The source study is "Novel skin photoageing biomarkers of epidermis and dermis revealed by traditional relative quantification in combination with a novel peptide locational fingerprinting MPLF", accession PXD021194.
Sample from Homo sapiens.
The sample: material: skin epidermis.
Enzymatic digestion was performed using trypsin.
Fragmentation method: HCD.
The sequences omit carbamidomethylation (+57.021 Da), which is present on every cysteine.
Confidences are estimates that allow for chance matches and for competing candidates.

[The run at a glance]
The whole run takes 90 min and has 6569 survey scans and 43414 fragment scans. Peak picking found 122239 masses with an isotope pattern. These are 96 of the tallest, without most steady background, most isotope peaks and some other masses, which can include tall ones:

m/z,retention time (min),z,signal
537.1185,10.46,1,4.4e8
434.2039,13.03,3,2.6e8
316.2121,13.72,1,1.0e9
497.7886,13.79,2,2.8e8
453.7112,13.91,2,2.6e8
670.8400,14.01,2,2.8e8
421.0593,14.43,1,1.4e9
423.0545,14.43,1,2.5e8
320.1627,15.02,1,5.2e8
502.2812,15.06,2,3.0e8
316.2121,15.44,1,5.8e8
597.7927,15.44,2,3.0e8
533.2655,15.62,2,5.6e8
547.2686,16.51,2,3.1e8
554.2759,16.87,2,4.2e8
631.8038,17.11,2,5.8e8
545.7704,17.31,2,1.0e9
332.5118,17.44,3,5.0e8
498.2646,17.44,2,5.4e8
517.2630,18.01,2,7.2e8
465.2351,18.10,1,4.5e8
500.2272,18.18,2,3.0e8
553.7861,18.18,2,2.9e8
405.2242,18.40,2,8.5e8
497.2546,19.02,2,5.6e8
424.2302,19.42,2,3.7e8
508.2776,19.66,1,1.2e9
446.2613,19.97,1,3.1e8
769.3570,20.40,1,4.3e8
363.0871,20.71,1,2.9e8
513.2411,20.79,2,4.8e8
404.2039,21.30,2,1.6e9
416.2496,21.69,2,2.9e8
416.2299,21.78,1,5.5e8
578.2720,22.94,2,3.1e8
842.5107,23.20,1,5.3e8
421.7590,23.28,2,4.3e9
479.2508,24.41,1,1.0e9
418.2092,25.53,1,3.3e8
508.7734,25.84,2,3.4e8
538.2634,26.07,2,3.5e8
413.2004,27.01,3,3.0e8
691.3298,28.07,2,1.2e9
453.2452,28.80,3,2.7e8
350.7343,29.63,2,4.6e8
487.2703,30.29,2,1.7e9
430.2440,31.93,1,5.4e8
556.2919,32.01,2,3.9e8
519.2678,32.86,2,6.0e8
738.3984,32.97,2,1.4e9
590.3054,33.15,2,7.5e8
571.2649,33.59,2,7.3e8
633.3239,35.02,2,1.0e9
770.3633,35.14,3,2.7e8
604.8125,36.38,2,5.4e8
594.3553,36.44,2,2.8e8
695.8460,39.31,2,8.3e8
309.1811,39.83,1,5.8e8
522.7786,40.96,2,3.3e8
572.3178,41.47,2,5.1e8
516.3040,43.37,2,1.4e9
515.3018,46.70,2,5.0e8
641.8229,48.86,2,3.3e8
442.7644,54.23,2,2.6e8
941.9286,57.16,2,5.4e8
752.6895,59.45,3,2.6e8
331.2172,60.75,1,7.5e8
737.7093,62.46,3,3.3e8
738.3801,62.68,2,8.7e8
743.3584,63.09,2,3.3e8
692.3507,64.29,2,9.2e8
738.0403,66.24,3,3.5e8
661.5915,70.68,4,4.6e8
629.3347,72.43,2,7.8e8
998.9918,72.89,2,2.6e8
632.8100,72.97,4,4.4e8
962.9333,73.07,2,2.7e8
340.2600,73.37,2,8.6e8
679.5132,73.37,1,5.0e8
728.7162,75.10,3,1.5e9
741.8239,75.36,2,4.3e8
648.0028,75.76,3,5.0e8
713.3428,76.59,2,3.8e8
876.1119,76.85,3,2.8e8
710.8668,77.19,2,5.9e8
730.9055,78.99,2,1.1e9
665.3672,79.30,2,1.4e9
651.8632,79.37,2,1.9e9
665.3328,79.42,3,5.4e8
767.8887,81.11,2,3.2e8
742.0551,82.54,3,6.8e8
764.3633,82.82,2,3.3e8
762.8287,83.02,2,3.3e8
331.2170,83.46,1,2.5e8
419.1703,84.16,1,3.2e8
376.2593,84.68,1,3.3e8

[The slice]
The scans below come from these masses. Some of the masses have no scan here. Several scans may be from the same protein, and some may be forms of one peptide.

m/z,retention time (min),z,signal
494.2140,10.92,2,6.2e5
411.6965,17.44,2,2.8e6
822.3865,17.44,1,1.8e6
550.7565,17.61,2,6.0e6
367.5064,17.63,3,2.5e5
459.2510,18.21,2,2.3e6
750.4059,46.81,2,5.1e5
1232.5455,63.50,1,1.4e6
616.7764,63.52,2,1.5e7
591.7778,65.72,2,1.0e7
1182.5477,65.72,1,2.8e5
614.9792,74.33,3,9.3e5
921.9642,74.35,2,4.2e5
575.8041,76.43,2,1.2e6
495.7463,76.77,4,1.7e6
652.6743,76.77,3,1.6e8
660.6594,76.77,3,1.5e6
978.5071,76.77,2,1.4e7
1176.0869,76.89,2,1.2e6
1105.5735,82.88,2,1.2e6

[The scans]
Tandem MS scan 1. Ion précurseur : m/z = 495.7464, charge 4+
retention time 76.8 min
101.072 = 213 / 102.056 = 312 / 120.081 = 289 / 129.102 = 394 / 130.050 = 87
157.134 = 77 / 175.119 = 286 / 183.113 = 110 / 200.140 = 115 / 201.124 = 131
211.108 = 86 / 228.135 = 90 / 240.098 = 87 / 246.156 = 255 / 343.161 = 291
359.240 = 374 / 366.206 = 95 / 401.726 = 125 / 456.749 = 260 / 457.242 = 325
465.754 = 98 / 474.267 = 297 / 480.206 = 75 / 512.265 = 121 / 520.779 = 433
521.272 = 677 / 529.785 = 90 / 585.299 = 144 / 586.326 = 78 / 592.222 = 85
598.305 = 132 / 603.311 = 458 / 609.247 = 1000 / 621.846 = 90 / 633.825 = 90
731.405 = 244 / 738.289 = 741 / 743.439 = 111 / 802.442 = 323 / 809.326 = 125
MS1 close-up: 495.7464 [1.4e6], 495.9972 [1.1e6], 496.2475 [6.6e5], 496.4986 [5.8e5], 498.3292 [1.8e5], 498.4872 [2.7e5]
First choice: LNDLEEALQQAKEDLAR + an aluminium ion in place of three protons (+23.958 Da) (site open)
Est. probability: 0.90
Protein: Keratin, type II cytoskeletal 2 epidermal (KRT2, P35908) (or a close relative)
Fragment assignments: 609.25 -> b5, 738.29 -> b6, 521.27 -> y9-NH3^2, 603.31 -> y5, 520.78 -> y9-H2O^2, 359.24 -> y3, 457.24 -> y4-NH3, 802.44 -> y7, 102.06 -> imm. E, 474.27 -> y4, 343.16 -> b3, 175.12 -> y1, 456.75 -> y8-H2O^2, 246.16 -> y2, 731.41 -> y6, 101.07 -> imm. Q, 585.30 -> y5-H2O, 401.73 -> y7^2, 809.33 -> b7, 200.14 -> a2, 465.75 -> y8^2, 366.21 -> y6^2, 621.85 -> y11^2, 529.79 -> y9^2, 228.14 -> b2, 211.11 -> b2-NH3, 592.22 -> b5-NH3, 586.33 -> y10^2

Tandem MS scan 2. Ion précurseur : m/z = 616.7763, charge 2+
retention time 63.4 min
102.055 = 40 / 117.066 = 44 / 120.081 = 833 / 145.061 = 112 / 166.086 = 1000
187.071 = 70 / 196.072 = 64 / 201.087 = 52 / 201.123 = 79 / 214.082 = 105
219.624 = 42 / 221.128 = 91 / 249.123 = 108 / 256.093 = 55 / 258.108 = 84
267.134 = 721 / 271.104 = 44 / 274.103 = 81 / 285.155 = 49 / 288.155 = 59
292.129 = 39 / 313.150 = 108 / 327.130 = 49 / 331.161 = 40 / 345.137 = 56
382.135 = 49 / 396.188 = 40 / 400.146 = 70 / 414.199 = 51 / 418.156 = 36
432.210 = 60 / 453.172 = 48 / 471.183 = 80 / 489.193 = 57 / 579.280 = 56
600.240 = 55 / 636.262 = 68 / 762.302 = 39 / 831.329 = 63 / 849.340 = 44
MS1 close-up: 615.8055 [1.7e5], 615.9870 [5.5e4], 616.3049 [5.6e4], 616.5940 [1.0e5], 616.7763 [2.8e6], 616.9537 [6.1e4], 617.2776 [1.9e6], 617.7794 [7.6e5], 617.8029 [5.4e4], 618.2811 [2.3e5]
First choice: GSSGEAFGSSVTF
Est. probability: 0.99
Protein: Keratin, type II cytoskeletal 2 epidermal (KRT2, P35908) (or a close relative)
Fragment assignments: 166.09 -> y1, 120.08 -> imm. F, 267.13 -> y2, 145.06 -> b2, 249.12 -> y2-H2O, 214.08 -> b3-H2O, 258.11 -> int. GEA, 274.10 -> int. SGE, 471.18 -> b6-H2O, 201.12 -> int. VT, 187.07 -> int. GE, 400.15 -> b5-H2O, 636.26 -> b7, 288.16 -> int. SVT, 489.19 -> b6, 579.28 -> y6-H2O, 345.14 -> int. SGEA, 256.09 -> int. SGE-H2O, 201.09 -> int. EA, 271.10 -> b4-H2O, 849.34 -> b10-H2O, 117.07 -> a2, 331.16 -> int. GSSV, 102.06 -> imm. E, 762.30 -> b9-H2O, 292.13 -> int. FGS, 418.16 -> b5

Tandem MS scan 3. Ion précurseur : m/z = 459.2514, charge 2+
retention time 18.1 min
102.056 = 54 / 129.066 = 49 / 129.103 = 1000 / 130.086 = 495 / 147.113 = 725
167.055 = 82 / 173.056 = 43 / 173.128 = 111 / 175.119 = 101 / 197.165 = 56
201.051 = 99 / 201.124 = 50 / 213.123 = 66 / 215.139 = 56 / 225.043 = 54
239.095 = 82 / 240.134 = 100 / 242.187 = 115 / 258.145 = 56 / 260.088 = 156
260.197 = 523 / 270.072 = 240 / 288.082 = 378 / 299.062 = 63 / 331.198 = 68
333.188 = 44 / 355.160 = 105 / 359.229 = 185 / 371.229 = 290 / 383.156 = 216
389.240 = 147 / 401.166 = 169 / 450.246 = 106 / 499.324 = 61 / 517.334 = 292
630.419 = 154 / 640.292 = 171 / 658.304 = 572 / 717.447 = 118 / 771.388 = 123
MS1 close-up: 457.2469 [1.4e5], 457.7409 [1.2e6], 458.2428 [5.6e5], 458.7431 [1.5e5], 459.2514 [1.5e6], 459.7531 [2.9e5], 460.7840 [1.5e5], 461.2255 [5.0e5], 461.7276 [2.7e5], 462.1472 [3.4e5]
First choice: [Formyl]-LDSGKELK
Est. probability: 0.90
Protein: Heat shock protein HSP 90-beta (HSP90AB1, P08238) (or a close relative)
Fragment assignments: 129.10 -> y1-H2O, 147.11 -> y1, 658.30 -> b6, 260.20 -> y2, 130.09 -> y1-NH3, 517.33 -> y4, 371.23 -> y3-H2O, 383.16 -> b4-H2O, 640.29 -> b6-H2O, 401.17 -> b4, 260.09 -> int. DSG, 389.24 -> y3, 771.39 -> b7, 242.19 -> y2-H2O, 450.25 -> p-H2O^2, 240.13 -> int. KE-H2O, 331.20 -> y6^2, 499.32 -> y4-H2O, 258.15 -> int. KE, 102.06 -> imm. E

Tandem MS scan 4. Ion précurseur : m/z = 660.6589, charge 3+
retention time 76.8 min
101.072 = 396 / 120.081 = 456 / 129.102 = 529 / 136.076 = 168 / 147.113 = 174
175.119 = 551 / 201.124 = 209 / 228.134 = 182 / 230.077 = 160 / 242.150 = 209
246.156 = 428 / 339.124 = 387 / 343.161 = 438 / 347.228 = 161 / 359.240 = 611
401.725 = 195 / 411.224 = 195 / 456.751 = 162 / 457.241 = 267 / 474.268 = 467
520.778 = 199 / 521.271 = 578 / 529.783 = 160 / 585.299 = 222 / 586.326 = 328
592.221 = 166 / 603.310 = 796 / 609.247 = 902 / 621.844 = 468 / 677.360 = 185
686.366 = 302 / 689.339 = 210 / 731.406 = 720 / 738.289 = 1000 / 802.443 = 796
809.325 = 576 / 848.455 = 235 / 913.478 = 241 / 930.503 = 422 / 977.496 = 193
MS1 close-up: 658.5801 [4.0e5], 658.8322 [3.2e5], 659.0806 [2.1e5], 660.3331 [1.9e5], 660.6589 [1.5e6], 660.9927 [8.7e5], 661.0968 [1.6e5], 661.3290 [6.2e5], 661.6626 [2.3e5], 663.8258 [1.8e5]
Same neutral mass as scan 1, at another charge and at about the same time. Recurring here: scan 1's y4, y5, y6, y7, y7^2, y9^2, y10^2 and y11^2.
First choice: LNDLEEALQQAKEDLAR with an aluminium ion in place of three protons (+23.958 Da); the site is not settled
Est. probability: 0.90
Protein: Keratin, type II cytoskeletal 2 epidermal (KRT2, P35908) (or a close relative)
Fragment assignments: 738.29 -> b6, 609.25 -> b5, 603.31 -> y5, 802.44 -> y7, 731.41 -> y6, 359.24 -> y3, 521.27 -> y9-NH3^2, 809.33 -> b7, 175.12 -> y1, 621.84 -> y11^2, 474.27 -> y4, 343.16 -> b3, 246.16 -> y2, 930.50 -> y8, 101.07 -> imm. Q, 586.33 -> y10^2, 686.37 -> y12^2, 457.24 -> y4-NH3, 913.48 -> y8-NH3, 585.30 -> y5-H2O, 689.34 -> b12^2, 242.15 -> int. LQ, 520.78 -> y9-H2O^2, 401.73 -> y7^2, 677.36 -> y12-H2O^2, 228.13 -> b2, 592.22 -> b5-NH3, 456.75 -> y8-H2O^2, 529.78 -> y9^2, 230.08 -> int. ND

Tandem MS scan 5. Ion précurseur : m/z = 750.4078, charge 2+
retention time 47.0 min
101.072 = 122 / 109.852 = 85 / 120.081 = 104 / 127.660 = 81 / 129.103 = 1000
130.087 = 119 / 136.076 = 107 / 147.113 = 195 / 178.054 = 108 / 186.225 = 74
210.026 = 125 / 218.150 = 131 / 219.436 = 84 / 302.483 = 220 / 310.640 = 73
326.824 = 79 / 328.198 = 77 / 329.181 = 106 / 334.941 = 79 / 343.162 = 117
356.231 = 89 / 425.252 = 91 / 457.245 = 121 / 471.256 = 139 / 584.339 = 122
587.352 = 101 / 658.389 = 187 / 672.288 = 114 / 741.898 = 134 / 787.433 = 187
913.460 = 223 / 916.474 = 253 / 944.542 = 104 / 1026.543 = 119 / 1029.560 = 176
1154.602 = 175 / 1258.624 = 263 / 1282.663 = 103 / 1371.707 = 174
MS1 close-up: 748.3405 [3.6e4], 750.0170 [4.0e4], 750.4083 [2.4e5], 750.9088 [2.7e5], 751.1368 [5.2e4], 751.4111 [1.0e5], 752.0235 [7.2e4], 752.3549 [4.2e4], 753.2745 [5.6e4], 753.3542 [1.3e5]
First choice: KLNDLEEALQQAK
Est. probability: 0.99
Protein: Keratin, type II cytoskeletal 2 epidermal (KRT2, P35908) (or a close relative)
Fragment assignments: 129.10 -> y1-H2O, 1258.62 -> y11, 916.47 -> y8, 913.46 -> b8, 147.11 -> y1, 658.39 -> y6, 787.43 -> y7, 1029.56 -> y9, 1154.60 -> b10, 1371.71 -> y12, 471.26 -> b4, 741.90 -> p-NH3^2, 218.15 -> y2, 101.07 -> imm. Q, 584.34 -> b5, 457.25 -> y4-NH3, 1026.54 -> b9, 130.09 -> y1-NH3, 343.16 -> int. LND, 329.18 -> y3-NH3, 1282.66 -> b11, 587.35 -> y5, 356.23 -> b3, 328.20 -> y3-H2O

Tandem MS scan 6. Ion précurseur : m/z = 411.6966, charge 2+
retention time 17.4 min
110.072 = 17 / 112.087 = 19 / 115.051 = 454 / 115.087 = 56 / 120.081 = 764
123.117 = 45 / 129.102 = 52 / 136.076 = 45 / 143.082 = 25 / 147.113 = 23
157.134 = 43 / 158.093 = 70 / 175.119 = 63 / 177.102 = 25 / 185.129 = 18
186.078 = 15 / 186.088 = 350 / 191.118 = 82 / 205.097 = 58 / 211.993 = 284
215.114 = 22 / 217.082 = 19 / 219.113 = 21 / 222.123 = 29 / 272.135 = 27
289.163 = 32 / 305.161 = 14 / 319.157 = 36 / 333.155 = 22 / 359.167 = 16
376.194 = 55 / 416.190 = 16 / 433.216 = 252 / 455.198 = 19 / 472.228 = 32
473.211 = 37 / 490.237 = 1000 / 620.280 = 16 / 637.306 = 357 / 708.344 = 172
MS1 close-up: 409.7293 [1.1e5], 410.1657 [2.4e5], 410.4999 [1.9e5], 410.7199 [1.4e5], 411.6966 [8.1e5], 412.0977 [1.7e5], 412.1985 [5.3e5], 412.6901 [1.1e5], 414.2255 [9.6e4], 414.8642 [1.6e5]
First choice: [Carbamyl]-AAFGGSGGR
Est. probability: 0.90
Protein: Keratin, type II cytoskeletal 2 epidermal (KRT2, P35908) (or a close relative)
Fragment assignments: 490.24 -> y6, 120.08 -> imm. F, 115.05 -> b1, 637.31 -> y7, 186.09 -> b2, 433.22 -> y5, 708.34 -> y8, 191.12 -> int. AF-CO, 158.09 -> a2, 175.12 -> y1, 205.10 -> int. FG, 376.19 -> y4, 473.21 -> y6-NH3, 319.16 -> y7^2, 289.16 -> y3, 472.23 -> y6-H2O, 272.14 -> y3-NH3, 177.10 -> int. FG-CO, 215.11 -> y2-NH3, 333.16 -> b3, 219.11 -> int. AF, 112.09 -> imm. R-NH3, 359.17 -> y4-NH3, 620.28 -> y7-NH3, 416.19 -> y5-NH3, 305.16 -> a3

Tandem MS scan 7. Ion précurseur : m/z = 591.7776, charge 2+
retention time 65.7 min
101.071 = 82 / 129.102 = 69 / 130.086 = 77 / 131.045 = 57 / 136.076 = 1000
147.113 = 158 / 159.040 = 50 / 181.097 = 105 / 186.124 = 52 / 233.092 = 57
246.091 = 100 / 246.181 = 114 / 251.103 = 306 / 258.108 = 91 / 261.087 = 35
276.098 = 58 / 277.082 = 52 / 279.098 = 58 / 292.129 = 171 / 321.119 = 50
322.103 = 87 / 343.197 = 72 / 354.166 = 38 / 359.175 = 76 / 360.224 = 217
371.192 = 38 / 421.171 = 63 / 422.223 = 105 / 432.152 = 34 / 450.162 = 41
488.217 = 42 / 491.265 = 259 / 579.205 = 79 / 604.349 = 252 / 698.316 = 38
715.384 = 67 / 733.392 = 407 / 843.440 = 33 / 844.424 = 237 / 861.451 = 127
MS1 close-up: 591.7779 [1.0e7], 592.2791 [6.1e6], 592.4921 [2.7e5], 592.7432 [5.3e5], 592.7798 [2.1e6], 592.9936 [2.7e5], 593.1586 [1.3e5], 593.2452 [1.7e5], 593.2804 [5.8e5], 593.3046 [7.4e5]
First choice: [Carbamyl]-DYQELMNVK
Est. probability: 0.85
Other contenders: other (confidence 0.15)
Protein: Keratin, type II cytoskeletal 2 epidermal (KRT2, P35908) (or a close relative)
Fragment assignments: 136.08 -> imm. Y, 733.39 -> y6, 491.27 -> y4, 604.35 -> y5, 844.42 -> y7-NH3, 360.22 -> y3, 292.13 -> int. YQ, 147.11 -> y1, 861.45 -> y7, 246.18 -> y2, 422.22 -> y7-H2O^2, 246.09 -> int. MN, 258.11 -> int. QE, 322.10 -> b2, 101.07 -> imm. Q, 579.21 -> b4, 130.09 -> y1-NH3, 359.18 -> int. LMN, 343.20 -> y3-NH3, 129.10 -> y1-H2O, 715.38 -> y6-H2O, 421.17 -> int. YQE, 131.05 -> a1, 159.04 -> b1, 488.22 -> int. ELMN, 450.16 -> b3, 371.19 -> int. QEL, 432.15 -> b3-H2O, 843.44 -> y7-H2O

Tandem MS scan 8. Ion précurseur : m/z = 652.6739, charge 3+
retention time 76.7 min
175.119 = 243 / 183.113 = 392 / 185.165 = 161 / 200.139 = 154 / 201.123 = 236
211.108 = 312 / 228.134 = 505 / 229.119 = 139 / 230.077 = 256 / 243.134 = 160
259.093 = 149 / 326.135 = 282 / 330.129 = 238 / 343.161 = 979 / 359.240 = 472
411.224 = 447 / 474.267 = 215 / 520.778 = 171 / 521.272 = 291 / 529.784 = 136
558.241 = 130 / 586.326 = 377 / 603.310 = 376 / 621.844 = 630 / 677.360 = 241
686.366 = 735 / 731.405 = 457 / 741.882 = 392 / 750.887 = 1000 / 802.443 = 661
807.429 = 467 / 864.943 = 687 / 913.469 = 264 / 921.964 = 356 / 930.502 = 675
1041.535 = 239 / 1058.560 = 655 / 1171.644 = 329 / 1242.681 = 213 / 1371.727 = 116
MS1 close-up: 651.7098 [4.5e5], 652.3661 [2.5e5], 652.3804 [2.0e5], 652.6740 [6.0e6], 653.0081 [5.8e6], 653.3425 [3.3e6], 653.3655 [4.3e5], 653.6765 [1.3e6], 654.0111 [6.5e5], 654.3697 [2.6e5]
Compared with scan 4, the neutral mass is about 23.95 Da lighter. Recurring here: that scan's y5, y6, y7, y8, y9^2, y10^2, y11^2 and y12^2. Shifted by that mass, divided by the ion's charge: that scan's b12^2 to 677.36.
First choice: LNDLEEALQQAKEDLAR
Est. probability: 0.99
Protein: Keratin, type II cytoskeletal 2 epidermal (KRT2, P35908) (or a close relative)
Fragment assignments: 750.89 -> y13^2, 343.16 -> b3, 686.37 -> y12^2, 864.94 -> y15^2, 930.50 -> y8, 802.44 -> y7, 1058.56 -> y9, 621.84 -> y11^2, 228.13 -> b2, 359.24 -> y3, 807.43 -> y14^2, 731.41 -> y6, 741.88 -> b13^2, 586.33 -> y10^2, 603.31 -> y5, 921.96 -> y16^2, 1171.64 -> y10, 211.11 -> b2-NH3, 521.27 -> y9-NH3^2, 326.14 -> b3-NH3, 913.47 -> y8-NH3, 230.08 -> int. ND, 175.12 -> y1, 677.36 -> b12^2, 1041.54 -> y9-NH3, 330.13 -> int. EEA, 201.12 -> int. DL-CO, 474.27 -> y4, 1242.68 -> y11, 520.78 -> y9-H2O^2, 243.13 -> int. LE, 200.14 -> a2, 259.09 -> int. EE, 229.12 -> int. DL, 529.78 -> y9^2, 1371.73 -> y12

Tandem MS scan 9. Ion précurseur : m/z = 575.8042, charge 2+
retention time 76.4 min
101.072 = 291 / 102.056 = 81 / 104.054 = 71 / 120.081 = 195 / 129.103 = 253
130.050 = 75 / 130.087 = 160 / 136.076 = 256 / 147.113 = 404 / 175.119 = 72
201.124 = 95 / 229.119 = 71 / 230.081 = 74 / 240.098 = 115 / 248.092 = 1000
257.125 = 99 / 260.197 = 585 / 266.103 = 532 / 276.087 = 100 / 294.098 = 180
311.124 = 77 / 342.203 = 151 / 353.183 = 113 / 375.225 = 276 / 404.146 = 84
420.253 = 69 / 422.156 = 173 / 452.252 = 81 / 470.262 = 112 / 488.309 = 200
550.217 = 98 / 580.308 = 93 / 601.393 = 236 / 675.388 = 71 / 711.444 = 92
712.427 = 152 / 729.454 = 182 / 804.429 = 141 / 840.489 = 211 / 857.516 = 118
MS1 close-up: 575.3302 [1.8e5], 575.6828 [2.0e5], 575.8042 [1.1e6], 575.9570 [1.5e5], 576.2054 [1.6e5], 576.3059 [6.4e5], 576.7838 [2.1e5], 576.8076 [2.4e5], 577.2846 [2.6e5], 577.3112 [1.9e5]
First choice: EYEQLLDIK
Est. probability: 0.99
Protein: Keratin, type I cytoskeletal 27 (KRT27, Q7Z3Y8) (or a close relative)
Fragment assignments: 260.20 -> y2, 147.11 -> y1, 101.07 -> imm. Q, 375.23 -> y3, 136.08 -> imm. Y, 129.10 -> y1-H2O, 601.39 -> y5, 840.49 -> y7-H2O, 488.31 -> y4, 729.45 -> y6, 422.16 -> b3, 130.09 -> y1-NH3, 712.43 -> y6-NH3, 342.20 -> int. LLD, 470.26 -> int. QLLD, 550.22 -> b4, 201.12 -> int. LD-CO, 711.44 -> y6-H2O, 404.15 -> b3-H2O, 102.06 -> a1, 229.12 -> int. LD

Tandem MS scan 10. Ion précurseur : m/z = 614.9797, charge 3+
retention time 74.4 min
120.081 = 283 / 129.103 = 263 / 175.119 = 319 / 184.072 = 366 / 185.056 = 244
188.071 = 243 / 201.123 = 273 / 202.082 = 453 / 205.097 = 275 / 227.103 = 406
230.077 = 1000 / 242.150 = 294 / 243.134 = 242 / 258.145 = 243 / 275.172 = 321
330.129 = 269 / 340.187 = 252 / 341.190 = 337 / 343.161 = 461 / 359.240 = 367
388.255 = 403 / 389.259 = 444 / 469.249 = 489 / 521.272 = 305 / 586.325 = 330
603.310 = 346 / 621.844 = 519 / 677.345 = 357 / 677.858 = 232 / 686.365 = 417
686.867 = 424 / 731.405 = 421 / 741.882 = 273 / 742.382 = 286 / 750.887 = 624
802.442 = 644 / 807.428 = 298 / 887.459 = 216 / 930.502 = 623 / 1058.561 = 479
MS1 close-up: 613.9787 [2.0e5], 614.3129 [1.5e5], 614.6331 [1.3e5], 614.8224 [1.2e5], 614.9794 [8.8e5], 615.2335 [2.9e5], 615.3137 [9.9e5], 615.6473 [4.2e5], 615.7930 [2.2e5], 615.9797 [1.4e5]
Compared with scan 8, this peptide measures about 113.08 Da lighter. Recurring here: that scan's y7, y8, y9, y10^2, y11^2, y12^2, y13^2 and y14^2. Shifted by that mass: scan 8's b3 to 230.08 (b2 here).
First choice: NDLEEALQQAKEDLAR
Est. probability: 0.99
Protein: Keratin, type II cytoskeletal 2 epidermal (KRT2, P35908) (or a close relative)
Fragment assignments: 230.08 -> b2, 802.44 -> y7, 750.89 -> y13^2, 930.50 -> y8, 621.84 -> y11^2, 1058.56 -> y9, 343.16 -> b3, 202.08 -> a2, 686.87 -> y12^2+i, 731.41 -> y6, 686.37 -> y12^2, 359.24 -> y3, 603.31 -> y5, 586.33 -> y10^2, 175.12 -> y1, 521.27 -> y9-NH3^2, 807.43 -> y14^2, 242.15 -> int. LQ, 742.38 -> y13-H2O^2+i, 741.88 -> y13-H2O^2, 330.13 -> int. EEA, 258.15 -> int. KE, 243.13 -> int. LE, 677.86 -> y12-NH3^2

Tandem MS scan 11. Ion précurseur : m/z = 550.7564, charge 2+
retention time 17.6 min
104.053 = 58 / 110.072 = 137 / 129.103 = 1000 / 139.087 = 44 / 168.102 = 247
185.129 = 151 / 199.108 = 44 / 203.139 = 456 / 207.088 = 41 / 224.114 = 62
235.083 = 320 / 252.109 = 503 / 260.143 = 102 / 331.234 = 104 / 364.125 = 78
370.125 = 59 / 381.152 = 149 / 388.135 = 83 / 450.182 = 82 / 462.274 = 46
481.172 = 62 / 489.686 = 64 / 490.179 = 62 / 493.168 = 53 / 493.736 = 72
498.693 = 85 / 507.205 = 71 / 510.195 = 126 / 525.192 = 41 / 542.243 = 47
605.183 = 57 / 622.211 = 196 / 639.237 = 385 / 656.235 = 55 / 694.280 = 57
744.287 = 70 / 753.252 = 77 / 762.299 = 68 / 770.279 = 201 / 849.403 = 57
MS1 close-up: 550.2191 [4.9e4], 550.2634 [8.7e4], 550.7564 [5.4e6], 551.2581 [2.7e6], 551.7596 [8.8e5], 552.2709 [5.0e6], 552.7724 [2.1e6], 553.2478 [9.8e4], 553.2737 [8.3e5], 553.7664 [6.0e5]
First choice: NHEEEMKAL
Est. probability: 0.99
Protein: Keratin, type I cytoskeletal 27 (KRT27, Q7Z3Y8) (or a close relative)
Fragment assignments: 252.11 -> b2, 203.14 -> y2, 639.24 -> b5, 235.08 -> b2-NH3, 770.28 -> b6, 622.21 -> b5-NH3, 185.13 -> y2-H2O, 381.15 -> b3, 110.07 -> imm. H, 510.20 -> b4, 331.23 -> y3, 260.14 -> int. MK, 388.14 -> int. EEE, 364.13 -> b3-NH3, 753.25 -> b6-NH3, 493.74 -> y8^2, 224.11 -> a2, 370.13 -> int. EEE-H2O, 104.05 -> imm. M, 849.40 -> y7, 493.17 -> b4-NH3, 542.24 -> p-NH3^2, 462.27 -> y4, 525.19 -> int. HEEE

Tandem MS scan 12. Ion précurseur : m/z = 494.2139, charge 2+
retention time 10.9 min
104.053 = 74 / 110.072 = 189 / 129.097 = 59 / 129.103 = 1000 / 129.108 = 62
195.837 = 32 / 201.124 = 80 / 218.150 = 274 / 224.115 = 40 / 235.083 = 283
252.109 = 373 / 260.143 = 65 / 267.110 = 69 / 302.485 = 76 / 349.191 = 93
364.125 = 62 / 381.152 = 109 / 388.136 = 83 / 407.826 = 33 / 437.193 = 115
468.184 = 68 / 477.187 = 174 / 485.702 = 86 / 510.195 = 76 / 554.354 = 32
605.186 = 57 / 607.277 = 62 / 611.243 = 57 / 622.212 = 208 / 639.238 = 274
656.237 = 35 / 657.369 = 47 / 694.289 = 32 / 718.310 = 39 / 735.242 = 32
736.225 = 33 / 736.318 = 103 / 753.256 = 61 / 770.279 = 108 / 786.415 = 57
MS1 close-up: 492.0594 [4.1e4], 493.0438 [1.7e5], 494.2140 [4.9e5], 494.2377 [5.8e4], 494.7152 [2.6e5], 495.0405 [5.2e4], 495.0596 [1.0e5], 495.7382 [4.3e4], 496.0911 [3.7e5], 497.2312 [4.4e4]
Against scan 11, the neutral mass is about 113.08 Da lighter. Shared peaks include that scan's b2, b3, b4, b5 and b6. Shifted by that mass, divided by the ion's charge: scan 11's y3 to 218.15 (y2 here), y4 to 349.19 (y3 here), y7 to 736.32 (y6 here), y8^2 to 437.19 (y7^2 here).
First choice: NHEEEMKA
Est. probability: 0.99
Protein: Keratin, type I cytoskeletal 27 (KRT27, Q7Z3Y8) (or a close relative)
Fragment assignments: 252.11 -> b2, 235.08 -> b2-NH3, 639.24 -> b5, 218.15 -> y2, 622.21 -> b5-NH3, 110.07 -> imm. H, 437.19 -> y7^2, 381.15 -> b3, 770.28 -> b6, 736.32 -> y6, 349.19 -> y3, 485.70 -> p-NH3^2, 388.14 -> int. EEE, 201.12 -> y2-NH3, 510.20 -> b4, 104.05 -> imm. M, 267.11 -> int. HE, 260.14 -> int. MK, 607.28 -> y5, 364.13 -> b3-NH3, 753.26 -> b6-NH3, 611.24 -> a5, 224.12 -> a2, 718.31 -> y6-H2O

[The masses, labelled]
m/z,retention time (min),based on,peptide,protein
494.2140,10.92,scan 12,NHEEEMKA,KRT27 (or a close relative)
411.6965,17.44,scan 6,[Carbamyl]-AAFGGSGGR,KRT2 (or a close relative)
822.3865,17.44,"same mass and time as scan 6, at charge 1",[Carbamyl]-AAFGGSGGR,KRT2 (or a close relative)
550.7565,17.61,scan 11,NHEEEMKAL,KRT27 (or a close relative)
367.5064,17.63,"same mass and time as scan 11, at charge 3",NHEEEMKAL,KRT27 (or a close relative)
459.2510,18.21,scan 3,[Formyl]-LDSGKELK,HSP90AB1 (or a close relative)
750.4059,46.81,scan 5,KLNDLEEALQQAK,KRT2 (or a close relative)
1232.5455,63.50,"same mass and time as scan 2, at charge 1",GSSGEAFGSSVTF,KRT2 (or a close relative)
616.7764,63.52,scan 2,GSSGEAFGSSVTF,KRT2 (or a close relative)
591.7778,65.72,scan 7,[Carbamyl]-DYQELMNVK,KRT2 (or a close relative)
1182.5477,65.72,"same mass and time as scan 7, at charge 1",[Carbamyl]-DYQELMNVK,KRT2 (or a close relative)
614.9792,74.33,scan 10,NDLEEALQQAKEDLAR,KRT2 (or a close relative)
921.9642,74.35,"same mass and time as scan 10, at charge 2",NDLEEALQQAKEDLAR,KRT2 (or a close relative)
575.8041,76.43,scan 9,EYEQLLDIK,KRT27 (or a close relative)
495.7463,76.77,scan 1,LNDLEEALQQAKEDLAR with an aluminium ion in place of three protons (+23.958 Da); the site is not settled,KRT2 (or a close relative)
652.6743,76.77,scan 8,LNDLEEALQQAKEDLAR,KRT2 (or a close relative)
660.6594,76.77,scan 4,LNDLEEALQQAKEDLAR with an aluminium ion in place of three protons (+23.958 Da) (unlocalised),KRT2 (or a close relative)
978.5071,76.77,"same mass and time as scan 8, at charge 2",LNDLEEALQQAKEDLAR,KRT2 (or a close relative)
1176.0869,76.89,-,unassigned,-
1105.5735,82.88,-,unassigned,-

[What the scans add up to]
- Scans 1, 2, 4, 5, 6, 7, 8 and 10: 6 peptides of Keratin, type II cytoskeletal 2 epidermal (KRT2, P35908). These scans cover residues 441-458, 462-470, 516-524 and 624-636 of its 639 residues. 1 of the peptides could also come from a close relative.
- Scans 9, 11 and 12: 3 peptides of Keratin, type I cytoskeletal 27 (KRT27, Q7Z3Y8). These scans cover residues 225-233 and 370-378 of its 459 residues. Each could also come from a close relative.